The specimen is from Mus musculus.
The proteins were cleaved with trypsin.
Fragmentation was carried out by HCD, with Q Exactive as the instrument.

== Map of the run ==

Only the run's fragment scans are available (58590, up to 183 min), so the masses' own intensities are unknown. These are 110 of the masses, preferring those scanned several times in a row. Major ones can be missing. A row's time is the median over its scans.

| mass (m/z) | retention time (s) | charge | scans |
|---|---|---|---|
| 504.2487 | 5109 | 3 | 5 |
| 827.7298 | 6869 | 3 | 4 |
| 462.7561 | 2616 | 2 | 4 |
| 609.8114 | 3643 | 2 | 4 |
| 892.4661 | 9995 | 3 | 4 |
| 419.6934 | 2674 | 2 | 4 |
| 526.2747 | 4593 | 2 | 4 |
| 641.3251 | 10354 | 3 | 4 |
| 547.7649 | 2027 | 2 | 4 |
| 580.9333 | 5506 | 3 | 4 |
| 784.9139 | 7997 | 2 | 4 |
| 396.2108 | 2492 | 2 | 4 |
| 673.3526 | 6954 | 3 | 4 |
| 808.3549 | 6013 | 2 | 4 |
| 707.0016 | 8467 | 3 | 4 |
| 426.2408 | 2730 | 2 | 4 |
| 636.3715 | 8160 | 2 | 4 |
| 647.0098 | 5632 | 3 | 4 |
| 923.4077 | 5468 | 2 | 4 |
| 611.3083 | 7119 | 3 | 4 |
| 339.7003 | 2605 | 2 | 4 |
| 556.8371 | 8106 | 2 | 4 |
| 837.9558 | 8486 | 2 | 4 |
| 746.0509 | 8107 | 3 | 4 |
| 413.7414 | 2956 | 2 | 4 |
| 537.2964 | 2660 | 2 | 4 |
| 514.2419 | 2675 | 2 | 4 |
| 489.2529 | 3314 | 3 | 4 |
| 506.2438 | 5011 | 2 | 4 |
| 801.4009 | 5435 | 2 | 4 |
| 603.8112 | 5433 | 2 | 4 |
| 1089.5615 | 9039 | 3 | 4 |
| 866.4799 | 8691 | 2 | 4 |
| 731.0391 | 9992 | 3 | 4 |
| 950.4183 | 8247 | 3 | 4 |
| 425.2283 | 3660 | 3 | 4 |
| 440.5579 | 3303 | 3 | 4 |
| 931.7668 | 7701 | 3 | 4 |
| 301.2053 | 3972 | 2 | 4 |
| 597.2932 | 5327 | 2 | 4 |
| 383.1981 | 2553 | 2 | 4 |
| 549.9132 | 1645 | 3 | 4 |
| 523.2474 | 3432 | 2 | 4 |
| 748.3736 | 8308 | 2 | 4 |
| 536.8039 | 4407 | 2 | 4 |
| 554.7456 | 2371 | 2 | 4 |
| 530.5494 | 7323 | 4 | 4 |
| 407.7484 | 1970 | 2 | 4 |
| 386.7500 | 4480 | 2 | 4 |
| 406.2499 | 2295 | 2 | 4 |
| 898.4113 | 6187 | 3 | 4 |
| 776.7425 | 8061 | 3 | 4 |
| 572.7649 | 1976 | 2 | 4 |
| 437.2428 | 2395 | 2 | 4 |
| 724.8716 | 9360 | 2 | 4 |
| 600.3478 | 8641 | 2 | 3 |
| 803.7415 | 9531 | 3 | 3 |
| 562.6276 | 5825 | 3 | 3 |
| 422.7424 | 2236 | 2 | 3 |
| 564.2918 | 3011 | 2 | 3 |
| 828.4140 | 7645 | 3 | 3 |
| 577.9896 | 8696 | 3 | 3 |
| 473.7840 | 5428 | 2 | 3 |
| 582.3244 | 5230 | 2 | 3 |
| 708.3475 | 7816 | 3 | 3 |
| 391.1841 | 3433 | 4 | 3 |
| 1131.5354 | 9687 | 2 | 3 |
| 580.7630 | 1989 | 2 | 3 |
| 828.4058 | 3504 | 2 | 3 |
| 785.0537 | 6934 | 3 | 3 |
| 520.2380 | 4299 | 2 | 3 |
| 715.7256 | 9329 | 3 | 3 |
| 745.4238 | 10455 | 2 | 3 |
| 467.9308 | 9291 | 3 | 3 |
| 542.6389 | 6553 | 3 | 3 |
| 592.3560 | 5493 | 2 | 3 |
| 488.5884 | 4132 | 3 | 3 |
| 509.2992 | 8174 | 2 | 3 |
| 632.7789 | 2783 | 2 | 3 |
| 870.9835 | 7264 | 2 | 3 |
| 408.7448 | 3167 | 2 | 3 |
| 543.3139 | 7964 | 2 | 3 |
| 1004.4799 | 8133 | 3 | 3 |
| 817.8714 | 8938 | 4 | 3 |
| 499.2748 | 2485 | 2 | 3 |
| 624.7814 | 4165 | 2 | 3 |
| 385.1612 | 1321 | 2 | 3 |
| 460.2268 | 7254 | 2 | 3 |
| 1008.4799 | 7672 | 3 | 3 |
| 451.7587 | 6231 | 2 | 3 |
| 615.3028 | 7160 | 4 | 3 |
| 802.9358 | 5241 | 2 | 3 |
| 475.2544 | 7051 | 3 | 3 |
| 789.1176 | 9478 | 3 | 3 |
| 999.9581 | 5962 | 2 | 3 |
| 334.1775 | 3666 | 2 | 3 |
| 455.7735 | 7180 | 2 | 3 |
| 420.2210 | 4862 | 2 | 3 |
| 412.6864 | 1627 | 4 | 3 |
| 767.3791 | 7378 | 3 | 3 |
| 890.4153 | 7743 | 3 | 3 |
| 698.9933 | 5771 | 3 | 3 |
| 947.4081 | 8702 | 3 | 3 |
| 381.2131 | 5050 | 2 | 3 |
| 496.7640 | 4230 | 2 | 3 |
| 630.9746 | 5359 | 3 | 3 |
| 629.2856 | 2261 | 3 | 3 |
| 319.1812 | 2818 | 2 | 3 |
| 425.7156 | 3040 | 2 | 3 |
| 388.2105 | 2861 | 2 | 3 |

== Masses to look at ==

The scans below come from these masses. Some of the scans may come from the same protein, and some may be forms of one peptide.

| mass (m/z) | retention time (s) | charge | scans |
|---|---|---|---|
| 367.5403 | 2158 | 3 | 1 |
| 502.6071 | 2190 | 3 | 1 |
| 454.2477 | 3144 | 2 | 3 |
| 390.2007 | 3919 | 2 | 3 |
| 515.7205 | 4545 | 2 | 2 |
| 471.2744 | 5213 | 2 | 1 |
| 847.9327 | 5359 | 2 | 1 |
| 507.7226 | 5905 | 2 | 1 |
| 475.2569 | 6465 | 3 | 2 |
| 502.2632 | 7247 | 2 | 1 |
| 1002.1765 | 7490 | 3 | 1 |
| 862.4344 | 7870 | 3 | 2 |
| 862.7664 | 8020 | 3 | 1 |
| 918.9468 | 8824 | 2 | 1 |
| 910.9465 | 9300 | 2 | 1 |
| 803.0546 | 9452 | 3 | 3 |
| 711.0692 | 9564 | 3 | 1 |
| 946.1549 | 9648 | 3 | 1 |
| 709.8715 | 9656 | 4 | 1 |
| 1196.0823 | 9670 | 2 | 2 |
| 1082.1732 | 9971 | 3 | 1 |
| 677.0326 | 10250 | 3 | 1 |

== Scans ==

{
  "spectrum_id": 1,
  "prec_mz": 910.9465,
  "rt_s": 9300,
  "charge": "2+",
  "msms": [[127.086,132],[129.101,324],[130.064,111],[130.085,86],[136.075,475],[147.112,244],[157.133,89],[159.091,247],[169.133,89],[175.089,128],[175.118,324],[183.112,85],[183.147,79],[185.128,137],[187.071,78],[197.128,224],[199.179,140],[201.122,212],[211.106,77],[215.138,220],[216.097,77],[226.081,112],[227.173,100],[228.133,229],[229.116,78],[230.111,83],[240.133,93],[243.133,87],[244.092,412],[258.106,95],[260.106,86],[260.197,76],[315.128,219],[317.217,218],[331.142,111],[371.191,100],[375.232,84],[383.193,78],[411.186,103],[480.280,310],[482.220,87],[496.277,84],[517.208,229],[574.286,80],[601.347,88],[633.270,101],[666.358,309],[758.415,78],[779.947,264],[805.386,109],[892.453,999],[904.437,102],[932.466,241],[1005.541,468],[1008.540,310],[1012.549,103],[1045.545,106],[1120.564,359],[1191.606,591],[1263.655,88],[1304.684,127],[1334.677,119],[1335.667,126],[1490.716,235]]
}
Sequences that fit:
#1 AMQDALADLPEWYGIK [near certain]
Matched peaks: 129.101 [y1-H2O+], 130.085 [y1-NH3+], 136.075 [immonium Y], 147.112 [y1+], 157.133 [int(AL-CO)], 159.091 [immonium W], 175.089 [a2+], 185.128 [int(AL)], 187.071 [int(DA)], 201.122 [int(DL-CO)], 216.097 [int(QD-CO)], 229.116 [int(DL)], 244.092 [int(QD)], 260.106 [int(MQ)], 260.197 [y2+], 315.128 [int(QDA)], 317.217 [y3+], 331.142 [b3+], 371.191 [int(DALA)], 480.280 [y4+], 517.208 [b5+], 666.358 [y5+], 892.453 [y7+], 1005.541 [y8+], 1120.564 [y9+], 1191.606 [y10+], 1304.684 [y11+]

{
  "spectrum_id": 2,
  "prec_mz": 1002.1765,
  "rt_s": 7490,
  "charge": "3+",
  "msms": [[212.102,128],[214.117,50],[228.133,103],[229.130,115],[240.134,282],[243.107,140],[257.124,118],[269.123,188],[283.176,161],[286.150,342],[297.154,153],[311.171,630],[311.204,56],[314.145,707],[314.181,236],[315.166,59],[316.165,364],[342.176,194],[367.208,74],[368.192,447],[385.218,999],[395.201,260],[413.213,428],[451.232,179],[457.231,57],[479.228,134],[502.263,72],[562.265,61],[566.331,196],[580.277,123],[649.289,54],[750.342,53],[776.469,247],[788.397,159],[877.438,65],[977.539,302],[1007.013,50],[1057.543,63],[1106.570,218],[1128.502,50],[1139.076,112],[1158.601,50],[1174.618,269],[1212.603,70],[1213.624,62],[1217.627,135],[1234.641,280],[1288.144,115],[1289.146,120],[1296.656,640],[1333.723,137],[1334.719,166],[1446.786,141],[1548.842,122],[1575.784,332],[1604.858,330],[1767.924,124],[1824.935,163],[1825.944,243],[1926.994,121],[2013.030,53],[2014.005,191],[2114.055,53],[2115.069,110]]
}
Sequences that fit:
#1 AGGAGVPAFYTSTGYGTLVQEGGSPIK(me)YNK [likely]
#2 AGGAGVPAFYTSTGYGTLVQEGGSPIKYNK(me) [long shot]
Matched peaks (top candidate): 228.133 [int(AGV)], 229.130 [a4+], 243.107 [int(GGAG)], 257.124 [b4+], 286.150 [a5+], 314.145 [b5+], 316.165 [int(PAF)], 385.218 [a6+], 395.201 [b6-H2O+], 413.213 [b6+], 479.228 [int(PAFY)], 566.331 [y4+], 580.277 [int(PAFYT)], 776.469 [y6+], 977.539 [y9+], 1007.013 [y19++], 1057.543 [y20++], 1106.570 [y10+], 1139.076 [y21++], 1212.603 [y22++], 1217.627 [y11-NH3+], 1234.641 [y11+], 1288.144 [y24-NH3++], 1296.656 [y24++], 1333.723 [y12+], 1334.719 [y12+ iso1], 1446.786 [y13+], 1604.858 [y15+], 1767.924 [y16+], 1824.935 [y17+], 1825.944 [y17+ iso1], 2013.030 [y19+], 2114.055 [y20+], 2115.069 [y20+ iso1]

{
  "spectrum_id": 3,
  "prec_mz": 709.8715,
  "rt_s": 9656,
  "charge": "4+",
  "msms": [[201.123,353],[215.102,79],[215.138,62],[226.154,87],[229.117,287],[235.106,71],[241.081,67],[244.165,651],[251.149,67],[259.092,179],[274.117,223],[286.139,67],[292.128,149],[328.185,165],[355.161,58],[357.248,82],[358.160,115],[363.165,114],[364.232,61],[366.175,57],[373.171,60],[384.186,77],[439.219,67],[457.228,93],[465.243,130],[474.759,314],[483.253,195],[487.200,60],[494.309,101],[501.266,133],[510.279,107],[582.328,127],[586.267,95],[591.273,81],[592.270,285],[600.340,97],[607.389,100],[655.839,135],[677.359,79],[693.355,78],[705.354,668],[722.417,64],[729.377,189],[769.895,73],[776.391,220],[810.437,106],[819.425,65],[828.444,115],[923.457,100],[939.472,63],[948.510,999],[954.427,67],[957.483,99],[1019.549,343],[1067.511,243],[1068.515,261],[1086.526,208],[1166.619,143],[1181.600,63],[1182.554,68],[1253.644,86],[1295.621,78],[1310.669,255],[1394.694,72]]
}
Sequences that fit:
#1 AAGTTVVEVEEIVDIGSFAPEDIHIPK [near certain]
Matched peaks: 201.123 [int(TV)], 215.102 [int(VD)], 226.154 [y2-H2O+], 229.117 [int(VE)], 235.106 [int(SF)], 241.081 [int(EE-H2O)], 244.165 [y2+], 251.149 [int(IH)], 259.092 [int(EE)], 274.117 [int(GSF-H2O)], 286.139 [int(DIG)], 292.128 [int(GSF)], 328.185 [int(VVE)], 357.248 [y3+], 358.160 [int(EVE)], 363.165 [int(GSFA)], 364.232 [int(IHI)], 366.175 [int(DIH)], 373.171 [int(DIGS)], 384.186 [b5-H2O+], 457.228 [int(VEVE)], 474.759 [y8++], 483.253 [b6-H2O+], 487.200 [int(EVEE)], 494.309 [y4+], 501.266 [b6+], 510.279 [y9++], 582.328 [b7-H2O+], 592.270 [int(PEDIH)], 600.340 [b7+], 607.389 [y5+], 655.839 [y12++], 705.354 [int(PEDIHI)], 722.417 [y6+], 729.377 [b8+], 769.895 [y14++], 810.437 [b9-H2O+], 819.425 [y15++], 828.444 [b9+], 939.472 [b10-H2O+], 948.510 [y8+], 957.483 [b10+], 1019.549 [y9+], 1068.515 [b11-H2O+], 1086.526 [b11+], 1166.619 [y10+], 1181.600 [b12-H2O+], 1253.644 [y11+], 1310.669 [y12+]

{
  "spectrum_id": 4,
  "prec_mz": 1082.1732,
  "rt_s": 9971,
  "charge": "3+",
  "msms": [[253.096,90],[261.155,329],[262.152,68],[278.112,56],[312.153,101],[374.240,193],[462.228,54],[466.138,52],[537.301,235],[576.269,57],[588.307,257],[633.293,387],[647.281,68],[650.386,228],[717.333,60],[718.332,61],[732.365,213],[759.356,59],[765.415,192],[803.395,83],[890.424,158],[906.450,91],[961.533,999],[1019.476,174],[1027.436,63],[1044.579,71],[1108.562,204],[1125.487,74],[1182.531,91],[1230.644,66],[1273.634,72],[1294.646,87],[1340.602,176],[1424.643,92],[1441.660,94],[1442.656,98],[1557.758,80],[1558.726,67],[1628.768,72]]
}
Sequences that fit:
#1 YTDPHNTQSPFGSALADFWM(ox)PVDLYIGGK with an M+1 precursor [likely]
#2 YTDPHN(deam)TQSPFGSALADFWM(ox)PVDLYIGGK [long shot]
Matched peaks (top candidate): 261.155 [y3+], 312.153 [int(PVD)], 374.240 [y4+], 537.301 [y5+], 650.386 [y6+], 765.415 [y7+], 906.450 [y16++], 961.533 [y9+], 1108.562 [y10+], 1230.644 [y11-CH4SO+], 1294.646 [y11+]

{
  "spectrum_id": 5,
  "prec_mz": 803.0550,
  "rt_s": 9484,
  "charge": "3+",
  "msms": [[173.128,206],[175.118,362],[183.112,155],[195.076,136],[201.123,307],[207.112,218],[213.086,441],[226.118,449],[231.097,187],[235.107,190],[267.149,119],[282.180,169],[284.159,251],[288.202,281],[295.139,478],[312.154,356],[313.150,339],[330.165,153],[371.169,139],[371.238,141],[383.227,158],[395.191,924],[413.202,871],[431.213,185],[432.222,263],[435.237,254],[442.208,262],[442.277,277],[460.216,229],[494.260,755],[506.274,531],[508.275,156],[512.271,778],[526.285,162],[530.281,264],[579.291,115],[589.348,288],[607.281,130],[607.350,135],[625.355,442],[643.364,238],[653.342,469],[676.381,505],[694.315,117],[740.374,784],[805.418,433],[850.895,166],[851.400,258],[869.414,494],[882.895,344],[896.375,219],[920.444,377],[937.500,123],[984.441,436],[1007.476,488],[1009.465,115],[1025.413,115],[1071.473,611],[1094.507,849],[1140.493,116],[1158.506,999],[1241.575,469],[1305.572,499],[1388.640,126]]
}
Sequences that fit:
#1 ETVTVLPGASFFSSDESFAM(ox)IR [near certain]
Matched peaks: 173.128 [int(TV-CO)], 175.118 [y1+], 183.112 [int(TV-H2O)], 201.123 [int(TV)], 207.112 [int(SF-CO)], 213.086 [b2-H2O+], 226.118 [int(PGA)], 231.097 [b2+], 235.107 [int(SF)], 288.202 [y2+], 312.154 [b3-H2O+], 313.150 [int(PGAS)], 330.165 [b3+], 371.238 [y3-CH4SO+], 413.202 [b4-H2O+], 431.213 [b4+], 435.237 [y3+], 442.277 [y4-CH4SO+], 460.216 [int(PGASF)], 506.274 [y4+], 512.271 [b5-H2O+], 530.281 [b5+], 625.355 [b6-H2O+], 643.364 [b6+], 653.342 [y5+], 740.374 [y6+], 805.418 [y7-CH4SO+], 850.895 [y16-CH4SO++], 851.400 [y7-H2O+], 869.414 [y7+], 882.895 [y16++], 920.444 [y8-CH4SO+], 937.500 [b10-H2O+], 984.441 [y8+], 1007.476 [y9-CH4SO+], 1071.473 [y9+], 1094.507 [y10-CH4SO+], 1140.493 [y10-H2O+], 1158.506 [y10+], 1241.575 [y11-CH4SO+], 1305.572 [y11+], 1388.640 [y12-CH4SO+]

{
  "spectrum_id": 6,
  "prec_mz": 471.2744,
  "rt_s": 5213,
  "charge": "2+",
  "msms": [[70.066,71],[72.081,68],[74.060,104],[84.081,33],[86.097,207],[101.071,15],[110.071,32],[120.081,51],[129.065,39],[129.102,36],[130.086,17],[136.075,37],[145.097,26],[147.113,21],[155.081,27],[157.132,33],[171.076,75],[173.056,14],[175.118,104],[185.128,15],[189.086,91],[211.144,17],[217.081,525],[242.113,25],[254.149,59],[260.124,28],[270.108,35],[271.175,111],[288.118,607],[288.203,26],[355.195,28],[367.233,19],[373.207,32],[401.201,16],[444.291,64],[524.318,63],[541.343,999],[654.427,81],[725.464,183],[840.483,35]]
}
Sequences that fit:
#1 TDALPGVLR [near certain]
Matched peaks: 70.066 [immonium P], 72.081 [immonium V], 74.060 [a1+], 86.097 [immonium L/I], 155.081 [int(PG)], 157.132 [int(AL-CO)], 175.118 [y1+], 185.128 [int(AL)], 189.086 [a2+], 211.144 [int(LP)], 217.081 [b2+], 254.149 [int(PGV)], 260.124 [a3+], 270.108 [b3-H2O+], 271.175 [y5++], 288.118 [b3+], 288.203 [y2+], 367.233 [int(LPGV)], 373.207 [a4+], 401.201 [b4+], 444.291 [y4+], 524.318 [y5-NH3+], 541.343 [y5+], 654.427 [y6+], 725.464 [y7+], 840.483 [y8+]

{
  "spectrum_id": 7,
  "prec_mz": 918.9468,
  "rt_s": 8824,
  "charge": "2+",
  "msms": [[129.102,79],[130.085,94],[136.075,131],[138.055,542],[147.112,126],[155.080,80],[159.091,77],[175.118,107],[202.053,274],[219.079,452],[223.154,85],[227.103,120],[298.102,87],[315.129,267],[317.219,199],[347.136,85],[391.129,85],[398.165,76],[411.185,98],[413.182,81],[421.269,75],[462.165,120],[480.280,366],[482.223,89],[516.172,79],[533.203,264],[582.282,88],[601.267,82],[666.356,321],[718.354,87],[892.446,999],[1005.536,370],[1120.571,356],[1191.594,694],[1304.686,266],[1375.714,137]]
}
Against scan 1, this peptide measures about 16.00 Da heavier. Shared peaks include scan 1's y3+, y4+, y5+, y7+, y8+, y9+, y10+ and y11+. Shifted by that mass: that scan's b3+ to 347.136, b5+ to 533.203.
Sequences that fit:
#1 AM(ox)QDALADLPEWYGIK [near certain]
Matched peaks: 129.102 [y1-H2O+], 130.085 [y1-NH3+], 136.075 [immonium Y], 147.112 [y1+], 155.080 [b2-CH4SO+], 159.091 [immonium W], 219.079 [b2+], 227.103 [int(PE)], 315.129 [int(QDA)], 317.219 [y3+], 347.136 [b3+], 391.129 [int(M(ox)QD)], 398.165 [b4-CH4SO+], 413.182 [int(PEW)], 462.165 [b4+], 480.280 [y4+], 516.172 [b5-NH3+], 533.203 [b5+], 582.282 [b6-CH4SO+], 666.356 [y5+], 892.446 [y7+], 1005.536 [y8+], 1120.571 [y9+], 1191.594 [y10+], 1304.686 [y11+], 1375.714 [y12+]

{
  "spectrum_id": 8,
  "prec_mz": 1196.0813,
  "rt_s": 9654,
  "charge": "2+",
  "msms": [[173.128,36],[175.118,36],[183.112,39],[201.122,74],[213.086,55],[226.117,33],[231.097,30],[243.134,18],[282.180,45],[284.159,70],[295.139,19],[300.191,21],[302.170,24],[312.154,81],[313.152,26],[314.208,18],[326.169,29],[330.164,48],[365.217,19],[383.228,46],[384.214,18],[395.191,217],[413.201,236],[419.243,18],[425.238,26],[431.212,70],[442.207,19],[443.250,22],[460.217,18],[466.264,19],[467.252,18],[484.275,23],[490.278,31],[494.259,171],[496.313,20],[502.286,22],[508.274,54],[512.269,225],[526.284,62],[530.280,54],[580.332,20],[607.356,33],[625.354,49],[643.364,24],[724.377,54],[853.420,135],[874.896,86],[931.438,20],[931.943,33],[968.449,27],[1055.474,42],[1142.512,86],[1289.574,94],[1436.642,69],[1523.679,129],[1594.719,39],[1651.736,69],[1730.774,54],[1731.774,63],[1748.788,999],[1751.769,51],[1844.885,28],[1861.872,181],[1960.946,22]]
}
Against scan 5, this peptide measures about 16.00 Da lighter. Recurring here: scan 5's b2+, b3+, b4+, b5+, b6+ and y1+. Moved by the same mass: that scan's y3+ to 419.243, y4+ to 490.278, y6+ to 724.377, y7+ to 853.420, y8+ to 968.449.
Sequences that fit:
#1 ETVTVLPGASFFSSDESFAMIR [near certain]
Matched peaks: 173.128 [int(TV-CO)], 175.118 [y1+], 183.112 [int(TV-H2O)], 201.122 [int(TV)], 213.086 [b2-H2O+], 226.117 [int(PGA)], 231.097 [b2+], 282.180 [int(VTV-H2O)], 300.191 [int(VTV)], 302.170 [a3+], 312.154 [b3-H2O+], 313.152 [int(PGAS)], 314.208 [int(TVL)], 330.164 [b3+], 413.201 [b4-H2O+], 419.243 [y3+], 431.212 [b4+], 460.217 [int(PGASF)], 490.278 [y4+], 502.286 [a5+], 512.269 [b5-H2O+], 530.280 [b5+], 625.354 [b6-H2O+], 643.364 [b6+], 724.377 [y6+], 853.420 [y7+], 874.896 [y16++], 931.438 [y17++], 931.943 [y17++ iso1], 968.449 [y8+], 1055.474 [y9+], 1142.512 [y10+], 1289.574 [y11+], 1436.642 [y12+], 1523.679 [y13+], 1594.719 [y14+], 1651.736 [y15+], 1730.774 [y16-H2O+], 1731.774 [y16-NH3+], 1748.788 [y16+], 1861.872 [y17+], 1960.946 [y18+]

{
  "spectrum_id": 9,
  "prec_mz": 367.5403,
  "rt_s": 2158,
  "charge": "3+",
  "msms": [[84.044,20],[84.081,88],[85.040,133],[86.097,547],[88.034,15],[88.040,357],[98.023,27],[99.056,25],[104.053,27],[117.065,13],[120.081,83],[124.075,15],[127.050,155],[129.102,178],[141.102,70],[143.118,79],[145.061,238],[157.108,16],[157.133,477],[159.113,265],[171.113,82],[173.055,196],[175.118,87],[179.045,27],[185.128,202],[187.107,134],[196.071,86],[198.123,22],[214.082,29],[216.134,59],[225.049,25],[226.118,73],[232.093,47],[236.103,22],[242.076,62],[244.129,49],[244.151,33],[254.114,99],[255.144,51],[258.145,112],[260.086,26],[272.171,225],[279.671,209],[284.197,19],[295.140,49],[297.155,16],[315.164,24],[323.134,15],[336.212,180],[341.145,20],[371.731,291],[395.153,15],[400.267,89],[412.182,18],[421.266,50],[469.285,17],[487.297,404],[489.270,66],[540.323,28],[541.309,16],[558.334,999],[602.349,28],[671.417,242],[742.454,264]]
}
Sequences that fit:
#1 DGSVAIASKPR [near certain]
Matched peaks: 84.081 [immonium K-NH3], 86.097 [immonium L/I], 88.040 [a1+], 143.118 [int(VA-CO)], 145.061 [a2+], 157.108 [y1-H2O+], 157.133 [int(AI-CO)], 159.113 [int(SV-CO)], 171.113 [int(VA)], 173.055 [b2+], 175.118 [y1+], 185.128 [int(AI)], 187.107 [int(SV)], 198.123 [int(SK-H2O)], 216.134 [int(SK)], 226.118 [int(GSV-H2O)], 232.093 [a3+], 242.076 [b3-H2O+], 244.129 [int(GSV)], 244.151 [y4++], 255.144 [y2-NH3+], 258.145 [int(SVA)], 260.086 [b3+], 272.171 [y2+], 279.671 [y5++], 284.197 [int(VAI)], 315.164 [int(GSVA)], 336.212 [y6++], 341.145 [b4-H2O+], 371.731 [y7++], 400.267 [y3+], 412.182 [b5-H2O+], 421.266 [y8++], 469.285 [y4-H2O+], 487.297 [y4+], 540.323 [y5-H2O+], 541.309 [y5-NH3+], 558.334 [y5+], 671.417 [y6+], 742.454 [y7+]

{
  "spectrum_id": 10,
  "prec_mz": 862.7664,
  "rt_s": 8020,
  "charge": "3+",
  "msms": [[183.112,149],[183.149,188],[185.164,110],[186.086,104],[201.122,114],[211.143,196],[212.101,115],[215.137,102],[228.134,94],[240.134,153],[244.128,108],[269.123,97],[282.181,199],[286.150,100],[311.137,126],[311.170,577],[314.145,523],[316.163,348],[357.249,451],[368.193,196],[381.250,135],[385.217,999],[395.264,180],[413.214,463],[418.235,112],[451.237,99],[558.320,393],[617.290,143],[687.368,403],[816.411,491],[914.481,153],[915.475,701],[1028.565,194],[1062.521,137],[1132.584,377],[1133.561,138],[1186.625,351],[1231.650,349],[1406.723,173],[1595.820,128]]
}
Sequences that fit:
#1 AGGAGVPAFYTSTGYGTLVQ(deam)EGGSPIK [very likely]
Matched peaks: 183.149 [int(PI-CO)], 186.086 [b3+], 211.143 [int(PI)], 215.137 [int(TL)], 228.134 [int(AGV)], 286.150 [a5+], 311.137 [int(FY)], 314.145 [b5+], 316.163 [int(PAF)], 357.249 [y3+], 385.217 [a6+], 413.214 [b6+], 558.320 [y6+], 687.368 [y7+], 816.411 [y8+], 915.475 [y9+], 1028.565 [y10+], 1186.625 [y12+], 1406.723 [y14+]

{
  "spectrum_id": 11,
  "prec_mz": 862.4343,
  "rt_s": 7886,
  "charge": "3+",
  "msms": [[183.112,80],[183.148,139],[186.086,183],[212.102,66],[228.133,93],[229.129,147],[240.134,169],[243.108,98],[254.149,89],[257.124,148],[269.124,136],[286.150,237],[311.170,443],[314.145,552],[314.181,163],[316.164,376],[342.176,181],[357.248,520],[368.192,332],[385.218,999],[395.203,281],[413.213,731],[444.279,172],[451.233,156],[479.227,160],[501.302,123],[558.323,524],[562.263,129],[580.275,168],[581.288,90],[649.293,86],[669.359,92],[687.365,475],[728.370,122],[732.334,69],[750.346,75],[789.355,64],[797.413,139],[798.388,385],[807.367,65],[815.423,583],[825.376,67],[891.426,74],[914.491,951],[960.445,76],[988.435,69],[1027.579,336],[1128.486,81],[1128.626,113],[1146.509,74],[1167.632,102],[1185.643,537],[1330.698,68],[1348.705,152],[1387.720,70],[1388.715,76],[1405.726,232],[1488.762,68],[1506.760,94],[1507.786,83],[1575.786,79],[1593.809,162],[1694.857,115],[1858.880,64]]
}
Relative to scan 10, the neutral mass is about 1.00 Da lighter. The peaks in common include that scan's b3+, b5+, b6+, y3+, y6+ and y7+. Shifted by that mass: that scan's y8+ to 815.423, y9+ to 914.491, y10+ to 1027.579, y12+ to 1185.643, y14+ to 1405.726.
Sequences that fit:
#1 AGGAGVPAFYTSTGYGTLVQEGGSPIK [near certain]
Matched peaks: 186.086 [b3+], 228.133 [int(VQ)], 229.129 [a4+], 243.108 [int(GGAG)], 254.149 [int(GVP)], 257.124 [b4+], 286.150 [a5+], 314.145 [b5+], 316.164 [int(PAF)], 357.248 [y3+], 385.218 [a6+], 395.203 [b6-H2O+], 413.213 [b6+], 444.279 [y4+], 479.227 [int(PAFY)], 501.302 [y5+], 558.323 [y6+], 580.275 [int(PAFYT)], 669.359 [y7-H2O+], 687.365 [y7+], 728.370 [b9+], 797.413 [y16++], 815.423 [y8+], 891.426 [b10+], 914.491 [y9+], 1027.579 [y10+], 1128.626 [y11+], 1167.632 [y12-H2O+], 1185.643 [y12+], 1330.698 [y13-H2O+], 1348.705 [y13+], 1387.720 [y14-H2O+], 1388.715 [y14-H2O+ iso1], 1405.726 [y14+], 1488.762 [y15-H2O+], 1575.786 [y16-H2O+], 1593.809 [y16+], 1694.857 [y17+]

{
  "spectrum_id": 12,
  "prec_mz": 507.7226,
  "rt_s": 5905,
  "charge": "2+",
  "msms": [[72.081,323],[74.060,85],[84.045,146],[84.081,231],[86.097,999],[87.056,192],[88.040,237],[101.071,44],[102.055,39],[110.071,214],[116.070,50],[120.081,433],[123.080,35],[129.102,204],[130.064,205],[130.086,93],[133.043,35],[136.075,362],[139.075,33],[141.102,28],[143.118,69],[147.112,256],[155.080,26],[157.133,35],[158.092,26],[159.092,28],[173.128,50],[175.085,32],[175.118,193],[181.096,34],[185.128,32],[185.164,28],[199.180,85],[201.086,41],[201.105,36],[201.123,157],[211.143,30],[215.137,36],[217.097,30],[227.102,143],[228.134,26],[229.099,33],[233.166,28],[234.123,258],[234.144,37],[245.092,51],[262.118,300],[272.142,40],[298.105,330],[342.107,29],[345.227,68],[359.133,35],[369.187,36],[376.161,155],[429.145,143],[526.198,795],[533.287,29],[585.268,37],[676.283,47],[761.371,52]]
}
Sequences that fit:
#1 NFNLPMC(triox)K [very likely]
Matched peaks: 84.081 [immonium K-NH3], 86.097 [immonium L/I], 87.056 [a1+], 120.081 [immonium F], 129.102 [y1-H2O+], 130.086 [y1-NH3+], 147.112 [y1+], 201.105 [int(PM-CO)], 211.143 [int(LP)], 228.134 [int(NL)], 229.099 [int(PM)], 234.123 [a2+], 245.092 [b2-NH3+], 262.118 [b2+], 298.105 [y2+], 359.133 [b3-NH3+], 376.161 [b3+], 429.145 [y3+], 526.198 [y4+]

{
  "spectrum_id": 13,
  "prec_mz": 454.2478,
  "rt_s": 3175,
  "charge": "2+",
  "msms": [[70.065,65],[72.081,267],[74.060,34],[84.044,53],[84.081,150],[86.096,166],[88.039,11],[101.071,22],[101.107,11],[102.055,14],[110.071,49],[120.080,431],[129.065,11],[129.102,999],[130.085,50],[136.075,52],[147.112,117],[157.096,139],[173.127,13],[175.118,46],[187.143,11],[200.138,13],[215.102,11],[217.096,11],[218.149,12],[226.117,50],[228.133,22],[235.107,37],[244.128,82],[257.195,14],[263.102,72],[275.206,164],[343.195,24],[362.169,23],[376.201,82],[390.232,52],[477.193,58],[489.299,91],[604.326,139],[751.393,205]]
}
Sequences that fit:
#1 GVFDVDKK [near certain]
Matched peaks: 72.081 [immonium V], 84.081 [immonium K-NH3], 88.039 [immonium D], 101.107 [immonium K], 120.080 [immonium F], 129.102 [a2+], 130.085 [y1-NH3+], 147.112 [y1+], 157.096 [b2+], 215.102 [int(DV)], 235.107 [int(FD-CO)], 244.128 [int(DK)], 257.195 [y2-H2O+], 263.102 [int(FD)], 275.206 [y2+], 343.195 [int(VDK)], 362.169 [int(VFD)], 376.201 [y6++], 390.232 [y3+], 477.193 [int(FDVD)], 489.299 [y4+], 604.326 [y5+], 751.393 [y6+]

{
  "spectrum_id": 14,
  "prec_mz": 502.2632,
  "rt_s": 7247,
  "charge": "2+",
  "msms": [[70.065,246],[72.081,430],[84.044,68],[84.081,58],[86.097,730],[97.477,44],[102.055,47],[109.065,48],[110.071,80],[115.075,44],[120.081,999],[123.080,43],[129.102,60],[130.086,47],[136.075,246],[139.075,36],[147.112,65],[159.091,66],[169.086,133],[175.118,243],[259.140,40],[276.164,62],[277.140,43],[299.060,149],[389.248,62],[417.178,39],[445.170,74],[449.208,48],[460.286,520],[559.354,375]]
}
Sequences that fit:
#1 (pyro)-QDAFVALTR [near certain]
Matched peaks: 72.081 [immonium V], 84.044 [a1+], 86.097 [immonium L/I], 120.081 [immonium F], 175.118 [y1+], 259.140 [y2-NH3+], 276.164 [y2+], 389.248 [y3+], 445.170 [b4+], 460.286 [y4+], 559.354 [y5+]

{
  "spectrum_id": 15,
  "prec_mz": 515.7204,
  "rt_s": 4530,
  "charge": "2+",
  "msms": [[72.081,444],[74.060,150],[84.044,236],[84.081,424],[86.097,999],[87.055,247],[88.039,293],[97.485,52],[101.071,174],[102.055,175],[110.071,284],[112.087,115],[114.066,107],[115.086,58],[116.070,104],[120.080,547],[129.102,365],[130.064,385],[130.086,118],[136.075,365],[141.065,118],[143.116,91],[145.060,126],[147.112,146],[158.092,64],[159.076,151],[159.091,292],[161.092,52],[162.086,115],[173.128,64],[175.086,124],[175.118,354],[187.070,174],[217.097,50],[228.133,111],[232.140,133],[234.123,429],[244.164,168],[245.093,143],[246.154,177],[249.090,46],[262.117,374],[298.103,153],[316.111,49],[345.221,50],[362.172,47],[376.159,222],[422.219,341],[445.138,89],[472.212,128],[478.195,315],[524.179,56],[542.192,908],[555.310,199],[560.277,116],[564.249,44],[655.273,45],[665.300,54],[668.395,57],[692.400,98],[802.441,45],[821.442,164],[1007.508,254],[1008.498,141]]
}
Compared with scan 12, the neutral mass is about 16.00 Da heavier. Shared peaks include that scan's b2+, b3+, y1+ and y2+. Moved by the same mass: scan 12's y3+ to 445.138, y4+ to 542.192.
Sequences that fit:
#1 NFNLPM(ox)C(triox)K [very likely]
Matched peaks: 84.081 [immonium K-NH3], 86.097 [immonium L/I], 87.055 [a1+], 120.080 [immonium F], 129.102 [y1-H2O+], 130.086 [y1-NH3+], 147.112 [y1+], 234.123 [a2+], 245.093 [b2-NH3+], 262.117 [b2+], 298.103 [y2+], 376.159 [b3+], 445.138 [y3+], 472.212 [b4-NH3+], 478.195 [y4-CH4SO+], 524.179 [y4-H2O+], 542.192 [y4+], 655.273 [y5+]

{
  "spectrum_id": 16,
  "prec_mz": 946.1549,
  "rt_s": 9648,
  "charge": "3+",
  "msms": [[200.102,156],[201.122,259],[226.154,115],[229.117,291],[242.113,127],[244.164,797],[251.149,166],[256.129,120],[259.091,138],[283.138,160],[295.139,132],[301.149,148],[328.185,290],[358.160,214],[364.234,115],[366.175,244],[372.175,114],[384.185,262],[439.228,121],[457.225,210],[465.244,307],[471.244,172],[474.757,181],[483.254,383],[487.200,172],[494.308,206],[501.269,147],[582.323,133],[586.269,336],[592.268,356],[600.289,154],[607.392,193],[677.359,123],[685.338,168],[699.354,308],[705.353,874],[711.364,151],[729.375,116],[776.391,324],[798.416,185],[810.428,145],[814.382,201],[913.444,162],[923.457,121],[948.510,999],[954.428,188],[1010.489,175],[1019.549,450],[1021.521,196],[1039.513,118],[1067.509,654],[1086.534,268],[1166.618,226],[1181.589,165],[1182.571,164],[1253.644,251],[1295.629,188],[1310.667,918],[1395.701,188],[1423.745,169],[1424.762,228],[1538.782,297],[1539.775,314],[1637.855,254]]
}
The same neutral mass as scan 3, in a different charge state and at about the same time. Shared peaks include scan 3's y4+, y5+, y8+, y8++, y9+, y10+, y11+ and y12+.
Sequences that fit:
#1 AAGTTVVEVEEIVDIGSFAPEDIHIPK [near certain]
Matched peaks: 200.102 [b3+], 201.122 [int(TV)], 226.154 [y2-H2O+], 229.117 [int(VE)], 244.164 [y2+], 251.149 [int(IH)], 259.091 [int(EE)], 283.138 [b4-H2O+], 301.149 [b4+], 328.185 [int(VVE)], 358.160 [int(EVE)], 364.234 [int(IHI)], 366.175 [int(DIH)], 372.175 [int(EEI)], 384.185 [b5-H2O+], 457.225 [int(VEVE)], 471.244 [int(VEEI)], 474.757 [y8++], 483.254 [b6-H2O+], 487.200 [int(EVEE)], 494.308 [y4+], 501.269 [b6+], 582.323 [b7-H2O+], 592.268 [int(PEDIH)], 607.392 [y5+], 705.353 [int(PEDIHI)], 711.364 [b8-H2O+], 729.375 [b8+], 810.428 [b9-H2O+], 948.510 [y8+], 1019.549 [y9+], 1086.534 [b11+], 1166.618 [y10+], 1181.589 [b12-H2O+], 1253.644 [y11+], 1310.667 [y12+], 1395.701 [b14-H2O+], 1423.745 [y13+], 1538.782 [y14+], 1539.775 [y14+ iso1], 1637.855 [y15+]

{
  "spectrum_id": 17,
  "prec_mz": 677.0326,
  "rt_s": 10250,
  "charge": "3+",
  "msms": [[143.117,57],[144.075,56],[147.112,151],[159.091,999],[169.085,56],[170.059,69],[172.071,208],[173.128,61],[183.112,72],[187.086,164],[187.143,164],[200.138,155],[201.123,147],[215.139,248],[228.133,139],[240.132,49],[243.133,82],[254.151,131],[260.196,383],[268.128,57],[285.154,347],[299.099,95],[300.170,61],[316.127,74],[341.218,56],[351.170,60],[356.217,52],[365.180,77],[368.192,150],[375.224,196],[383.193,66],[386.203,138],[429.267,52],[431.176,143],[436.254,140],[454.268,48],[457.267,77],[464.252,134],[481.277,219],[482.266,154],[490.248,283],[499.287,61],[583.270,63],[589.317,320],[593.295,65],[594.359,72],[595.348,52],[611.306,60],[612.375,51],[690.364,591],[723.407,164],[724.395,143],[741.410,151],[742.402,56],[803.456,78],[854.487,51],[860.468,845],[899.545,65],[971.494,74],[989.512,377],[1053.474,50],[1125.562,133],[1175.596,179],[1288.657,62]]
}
Sequences that fit:
#1 NGLTLIELWEGLTVDDIK [near certain]
Matched peaks: 144.075 [a2+], 147.112 [y1+], 159.091 [immonium W], 172.071 [b2+], 173.128 [int(TV-CO)], 183.112 [int(TV-H2O)], 187.143 [int(LT-CO)], 201.123 [int(TV)], 215.139 [int(LT)], 243.133 [int(IE)], 260.196 [y2+], 268.128 [b3-NH3+], 285.154 [b3+], 300.170 [int(LW)], 316.127 [int(WE)], 356.217 [int(LIE)], 368.192 [b4-H2O+], 375.224 [y3+], 386.203 [b4+], 431.176 [int(TVDD)], 457.267 [int(TLIE)], 481.277 [b5-H2O+], 490.248 [y4+], 499.287 [b5+], 589.317 [y5+], 594.359 [b6-H2O+], 595.348 [b6-NH3+], 612.375 [b6+], 690.364 [y6+], 723.407 [b7-H2O+], 741.410 [b7+], 803.456 [y7+], 854.487 [b8+], 860.468 [y8+], 971.494 [y9-H2O+], 989.512 [y9+], 1175.596 [y10+]

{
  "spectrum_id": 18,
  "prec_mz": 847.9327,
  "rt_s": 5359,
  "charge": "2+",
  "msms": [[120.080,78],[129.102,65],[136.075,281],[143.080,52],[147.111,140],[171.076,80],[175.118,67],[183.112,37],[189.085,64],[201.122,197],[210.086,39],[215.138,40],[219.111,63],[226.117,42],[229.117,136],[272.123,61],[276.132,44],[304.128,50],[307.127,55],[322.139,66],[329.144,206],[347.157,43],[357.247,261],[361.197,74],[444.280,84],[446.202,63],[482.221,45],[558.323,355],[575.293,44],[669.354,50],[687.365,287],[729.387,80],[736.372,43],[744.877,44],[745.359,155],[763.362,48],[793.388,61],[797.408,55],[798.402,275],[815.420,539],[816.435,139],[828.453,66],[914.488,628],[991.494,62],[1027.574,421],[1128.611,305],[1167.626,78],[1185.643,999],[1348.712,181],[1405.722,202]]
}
Compared with scan 11, this peptide measures about 890.43 Da lighter. Recurring here: scan 11's y8+, y9+, y10+, y11+, y12+, y13+, y14+ and y16++.
Sequences that fit:
#1 TSTGYGTLVQEGGSPIK [near certain]
Matched peaks: 129.102 [y1-H2O+], 136.075 [immonium Y], 147.111 [y1+], 171.076 [b2-H2O+], 189.085 [b2+], 215.138 [int(TL)], 272.123 [b3-H2O+], 304.128 [int(TGY-H2O)], 322.139 [int(TGY)], 329.144 [b4-H2O+], 347.157 [b4+], 357.247 [y3+], 444.280 [y4+], 558.323 [y6+], 669.354 [y7-H2O+], 687.365 [y7+], 744.877 [y15-H2O++], 763.362 [b8-H2O+], 797.408 [y16++], 798.402 [y8-NH3+], 815.420 [y8+], 914.488 [y9+], 1027.574 [y10+], 1128.611 [y11+], 1167.626 [y12-H2O+], 1185.643 [y12+], 1348.712 [y13+], 1405.722 [y14+]

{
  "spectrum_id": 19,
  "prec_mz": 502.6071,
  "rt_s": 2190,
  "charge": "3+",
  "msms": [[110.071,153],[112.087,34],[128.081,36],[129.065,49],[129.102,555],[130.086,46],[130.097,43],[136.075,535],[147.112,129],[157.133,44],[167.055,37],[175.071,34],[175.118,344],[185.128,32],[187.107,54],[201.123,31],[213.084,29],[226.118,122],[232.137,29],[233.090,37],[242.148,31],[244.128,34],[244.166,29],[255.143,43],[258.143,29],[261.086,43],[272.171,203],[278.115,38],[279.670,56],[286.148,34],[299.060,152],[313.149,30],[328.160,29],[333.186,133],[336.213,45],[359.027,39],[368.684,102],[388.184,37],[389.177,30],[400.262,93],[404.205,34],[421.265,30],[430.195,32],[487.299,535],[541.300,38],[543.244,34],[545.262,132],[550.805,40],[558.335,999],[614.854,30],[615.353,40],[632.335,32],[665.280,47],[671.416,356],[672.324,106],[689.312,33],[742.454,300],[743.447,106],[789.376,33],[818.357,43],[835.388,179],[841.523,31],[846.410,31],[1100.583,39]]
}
Compared with scan 9, this peptide measures about 405.20 Da heavier. Shared peaks include scan 9's y3+, y4+, y5+, y5++, y6+, y6++, y7+ and y8++. Moved by the same mass: that scan's b3+ to 665.280 (b6+ here).
Sequences that fit:
#1 YNKDGSVAIASKPR [near certain]
Matched peaks: 112.087 [immonium R-NH3], 136.075 [immonium Y], 157.133 [int(AI-CO)], 175.118 [y1+], 185.128 [int(AI)], 187.107 [int(SV)], 244.128 [int(KD)], 255.143 [y2-NH3+], 258.143 [int(SVA)], 261.086 [b2-NH3+], 272.171 [y2+], 278.115 [b2+], 279.670 [y5++], 336.213 [y6++], 388.184 [int(KDGS)], 389.177 [b3-NH3+], 400.262 [y3+], 421.265 [y8++], 487.299 [y4+], 541.300 [y5-NH3+], 545.262 [b11-NH3++], 550.805 [y11++], 558.335 [y5+], 614.854 [y12++], 615.353 [y12++ iso1], 665.280 [b6+], 671.416 [y6+], 742.454 [y7+], 818.357 [b8-NH3+], 835.388 [b8+], 841.523 [y8+]

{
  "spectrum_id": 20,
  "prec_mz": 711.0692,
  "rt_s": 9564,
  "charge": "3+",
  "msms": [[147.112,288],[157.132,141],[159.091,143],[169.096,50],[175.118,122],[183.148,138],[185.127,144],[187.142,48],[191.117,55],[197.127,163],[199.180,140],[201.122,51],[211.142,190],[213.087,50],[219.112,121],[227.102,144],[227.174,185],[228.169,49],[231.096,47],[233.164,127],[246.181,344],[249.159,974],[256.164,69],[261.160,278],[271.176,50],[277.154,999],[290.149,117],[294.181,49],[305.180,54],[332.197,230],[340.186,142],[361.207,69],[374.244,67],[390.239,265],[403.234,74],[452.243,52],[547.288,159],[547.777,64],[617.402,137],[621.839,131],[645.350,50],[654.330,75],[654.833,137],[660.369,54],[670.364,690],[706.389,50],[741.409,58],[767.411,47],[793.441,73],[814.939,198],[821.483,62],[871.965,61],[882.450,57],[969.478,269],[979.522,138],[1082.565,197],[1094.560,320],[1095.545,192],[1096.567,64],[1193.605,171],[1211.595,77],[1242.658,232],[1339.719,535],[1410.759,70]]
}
Sequences that fit:
#1 LYILFAAPPEKDILWDVK [near certain]
Matched peaks: 147.112 [y1+], 159.091 [immonium W], 169.096 [int(AP)], 191.117 [int(FA-CO)], 199.180 [int(IL-CO)], 219.112 [int(FA)], 227.102 [int(PE)], 227.174 [int(IL)], 228.169 [y2-H2O+], 233.164 [int(LF-CO)], 246.181 [y2+], 249.159 [a2+], 261.160 [int(LF)], 277.154 [b2+], 290.149 [int(FAA)], 332.197 [int(LFA)], 361.207 [y3+], 374.244 [int(ILF)], 390.239 [b3+], 403.234 [int(LFAA)], 547.288 [y4+], 621.839 [y10++], 660.369 [y5+], 670.364 [y11++], 814.939 [y14++], 1242.658 [y10+], 1339.719 [y11+], 1410.759 [y12+]

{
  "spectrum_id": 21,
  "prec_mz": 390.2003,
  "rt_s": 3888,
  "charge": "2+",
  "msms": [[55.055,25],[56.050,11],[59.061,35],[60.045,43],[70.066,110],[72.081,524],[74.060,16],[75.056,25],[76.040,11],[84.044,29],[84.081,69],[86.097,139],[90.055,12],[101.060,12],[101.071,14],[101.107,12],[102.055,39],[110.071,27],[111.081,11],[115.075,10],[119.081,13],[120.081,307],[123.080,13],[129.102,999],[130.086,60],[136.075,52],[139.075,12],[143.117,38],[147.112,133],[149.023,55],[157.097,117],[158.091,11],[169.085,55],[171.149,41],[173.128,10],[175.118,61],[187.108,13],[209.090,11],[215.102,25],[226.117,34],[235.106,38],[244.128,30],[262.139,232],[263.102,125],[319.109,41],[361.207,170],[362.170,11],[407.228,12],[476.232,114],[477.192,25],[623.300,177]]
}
Against scan 13, this peptide measures about 128.09 Da lighter. Recurring here: scan 13's b2+ and y1+. Moved by the same mass: that scan's y3+ to 262.139 (y2+ here), y4+ to 361.207 (y3+ here), y5+ to 476.232 (y4+ here), y6+ to 623.300 (y5+ here).
Sequences that fit:
#1 GVFDVDK [near certain]
Matched peaks: 72.081 [immonium V], 84.081 [immonium K-NH3], 101.107 [immonium K], 120.081 [immonium F], 129.102 [a2+], 130.086 [y1-NH3+], 147.112 [y1+], 157.097 [b2+], 187.108 [int(DV-CO)], 215.102 [int(DV)], 235.106 [int(FD-CO)], 244.128 [y2-H2O+], 262.139 [y2+], 263.102 [int(FD)], 361.207 [y3+], 362.170 [int(VFD)], 476.232 [y4+], 477.192 [int(FDVD)], 623.300 [y5+]

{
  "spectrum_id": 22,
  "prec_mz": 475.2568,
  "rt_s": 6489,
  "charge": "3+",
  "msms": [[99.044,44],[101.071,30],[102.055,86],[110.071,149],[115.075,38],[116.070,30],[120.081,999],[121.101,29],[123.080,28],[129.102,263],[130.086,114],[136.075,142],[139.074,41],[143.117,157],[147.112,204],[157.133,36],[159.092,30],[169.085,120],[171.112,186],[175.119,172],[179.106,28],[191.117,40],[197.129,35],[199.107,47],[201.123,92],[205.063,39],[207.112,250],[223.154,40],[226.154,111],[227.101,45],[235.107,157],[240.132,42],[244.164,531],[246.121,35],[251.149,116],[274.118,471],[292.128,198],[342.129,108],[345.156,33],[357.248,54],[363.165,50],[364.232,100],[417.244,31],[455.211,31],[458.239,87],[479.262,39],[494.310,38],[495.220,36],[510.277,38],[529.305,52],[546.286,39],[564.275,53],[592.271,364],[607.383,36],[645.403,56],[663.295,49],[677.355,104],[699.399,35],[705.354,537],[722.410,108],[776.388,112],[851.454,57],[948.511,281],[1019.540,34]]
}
Compared with scan 16, the neutral mass is about 1412.69 Da lighter. The peaks in common include that scan's y2+, y4+, y8+ and y9+.
Sequences that fit:
#1 IGSFAPEDIHIPK [near certain]
Matched peaks: 102.055 [immonium E], 110.071 [immonium H], 120.081 [immonium F], 129.102 [y1-H2O+], 130.086 [y1-NH3+], 143.117 [a2+], 147.112 [y1+], 171.112 [b2+], 199.107 [int(PE-CO)], 207.112 [int(SF-CO)], 223.154 [int(IH-CO)], 226.154 [y2-H2O+], 227.101 [int(PE)], 235.107 [int(SF)], 240.132 [b3-H2O+], 244.164 [y2+], 251.149 [int(IH)], 274.118 [int(GSF-H2O)], 292.128 [int(GSF)], 342.129 [int(PED)], 357.248 [y3+], 363.165 [int(GSFA)], 364.232 [int(IHI)], 455.211 [int(PEDI)], 458.239 [b5-H2O+], 479.262 [int(DIHI)], 494.310 [y4+], 495.220 [int(EDIH)], 510.277 [y9++], 592.271 [int(PEDIH)], 705.354 [int(PEDIHI)], 722.410 [y6+], 851.454 [y7+], 948.511 [y8+], 1019.540 [y9+]

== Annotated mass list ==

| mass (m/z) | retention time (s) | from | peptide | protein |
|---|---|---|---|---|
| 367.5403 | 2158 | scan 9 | DGSVAIASKPR | Oxct1 |
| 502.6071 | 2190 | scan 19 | YNKDGSVAIASKPR | Oxct1 |
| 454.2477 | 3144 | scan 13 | GVFDVDKK | Oxct1 |
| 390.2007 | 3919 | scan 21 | GVFDVDK | Oxct1 |
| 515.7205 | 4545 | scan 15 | NFNLPM(ox)C(triox)K | Oxct1 |
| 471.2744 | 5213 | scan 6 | TDALPGVLR | Lars2 |
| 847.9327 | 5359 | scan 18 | TSTGYGTLVQEGGSPIK | Oxct1 |
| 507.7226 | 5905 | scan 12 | NFNLPMC(triox)K | Oxct1 |
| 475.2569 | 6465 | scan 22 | IGSFAPEDIHIPK | Oxct1 |
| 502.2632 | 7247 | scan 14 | (pyro)-QDAFVALTR | Lars2 |
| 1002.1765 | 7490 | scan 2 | AGGAGVPAFYTSTGYGTLVQEGGSPIK(me)YNK (site uncertain) | Oxct1 |
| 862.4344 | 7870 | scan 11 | AGGAGVPAFYTSTGYGTLVQEGGSPIK | Oxct1 |
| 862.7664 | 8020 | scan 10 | AGGAGVPAFYTSTGYGTLVQ(deam)EGGSPIK | Oxct1 |
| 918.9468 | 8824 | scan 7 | AM(ox)QDALADLPEWYGIK | Lars2 |
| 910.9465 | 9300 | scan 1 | AMQDALADLPEWYGIK | Lars2 |
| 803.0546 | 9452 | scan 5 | ETVTVLPGASFFSSDESFAM(ox)IR | Oxct1 |
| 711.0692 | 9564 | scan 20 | LYILFAAPPEKDILWDVK | Lars2 |
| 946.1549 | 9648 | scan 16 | AAGTTVVEVEEIVDIGSFAPEDIHIPK | Oxct1 |
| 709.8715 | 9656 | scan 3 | AAGTTVVEVEEIVDIGSFAPEDIHIPK | Oxct1 |
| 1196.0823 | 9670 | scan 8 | ETVTVLPGASFFSSDESFAMIR | Oxct1 |
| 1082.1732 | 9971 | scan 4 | YTDPHNTQSPFGSALADFWM(ox)PVDLYIGGK with an M+1 precursor (uncertain) | Lars2 |
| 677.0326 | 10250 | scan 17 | NGLTLIELWEGLTVDDIK | Oxct1 |

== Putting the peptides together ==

- Scans 1, 4, 6, 7, 14 and 20: 5 peptides of Probable leucine--tRNA ligase, mitochondrial (Lars2, Q8VDC0). These scans cover residues 250-265, 419-427, 532-560 and 663-689 of its 902 residues.
- Scans 2, 3, 5, 8, 9, 10, 11, 12, 13, 15, 16, 17, 18, 19, 21 and 22: 12 peptides of Succinyl-CoA:3-ketoacid coenzyme A transferase 1, mitochondrial (Oxct1, Q9D0K2). These scans cover residues 147-187, 229-263, 369-390 and 474-499 of its 520 residues.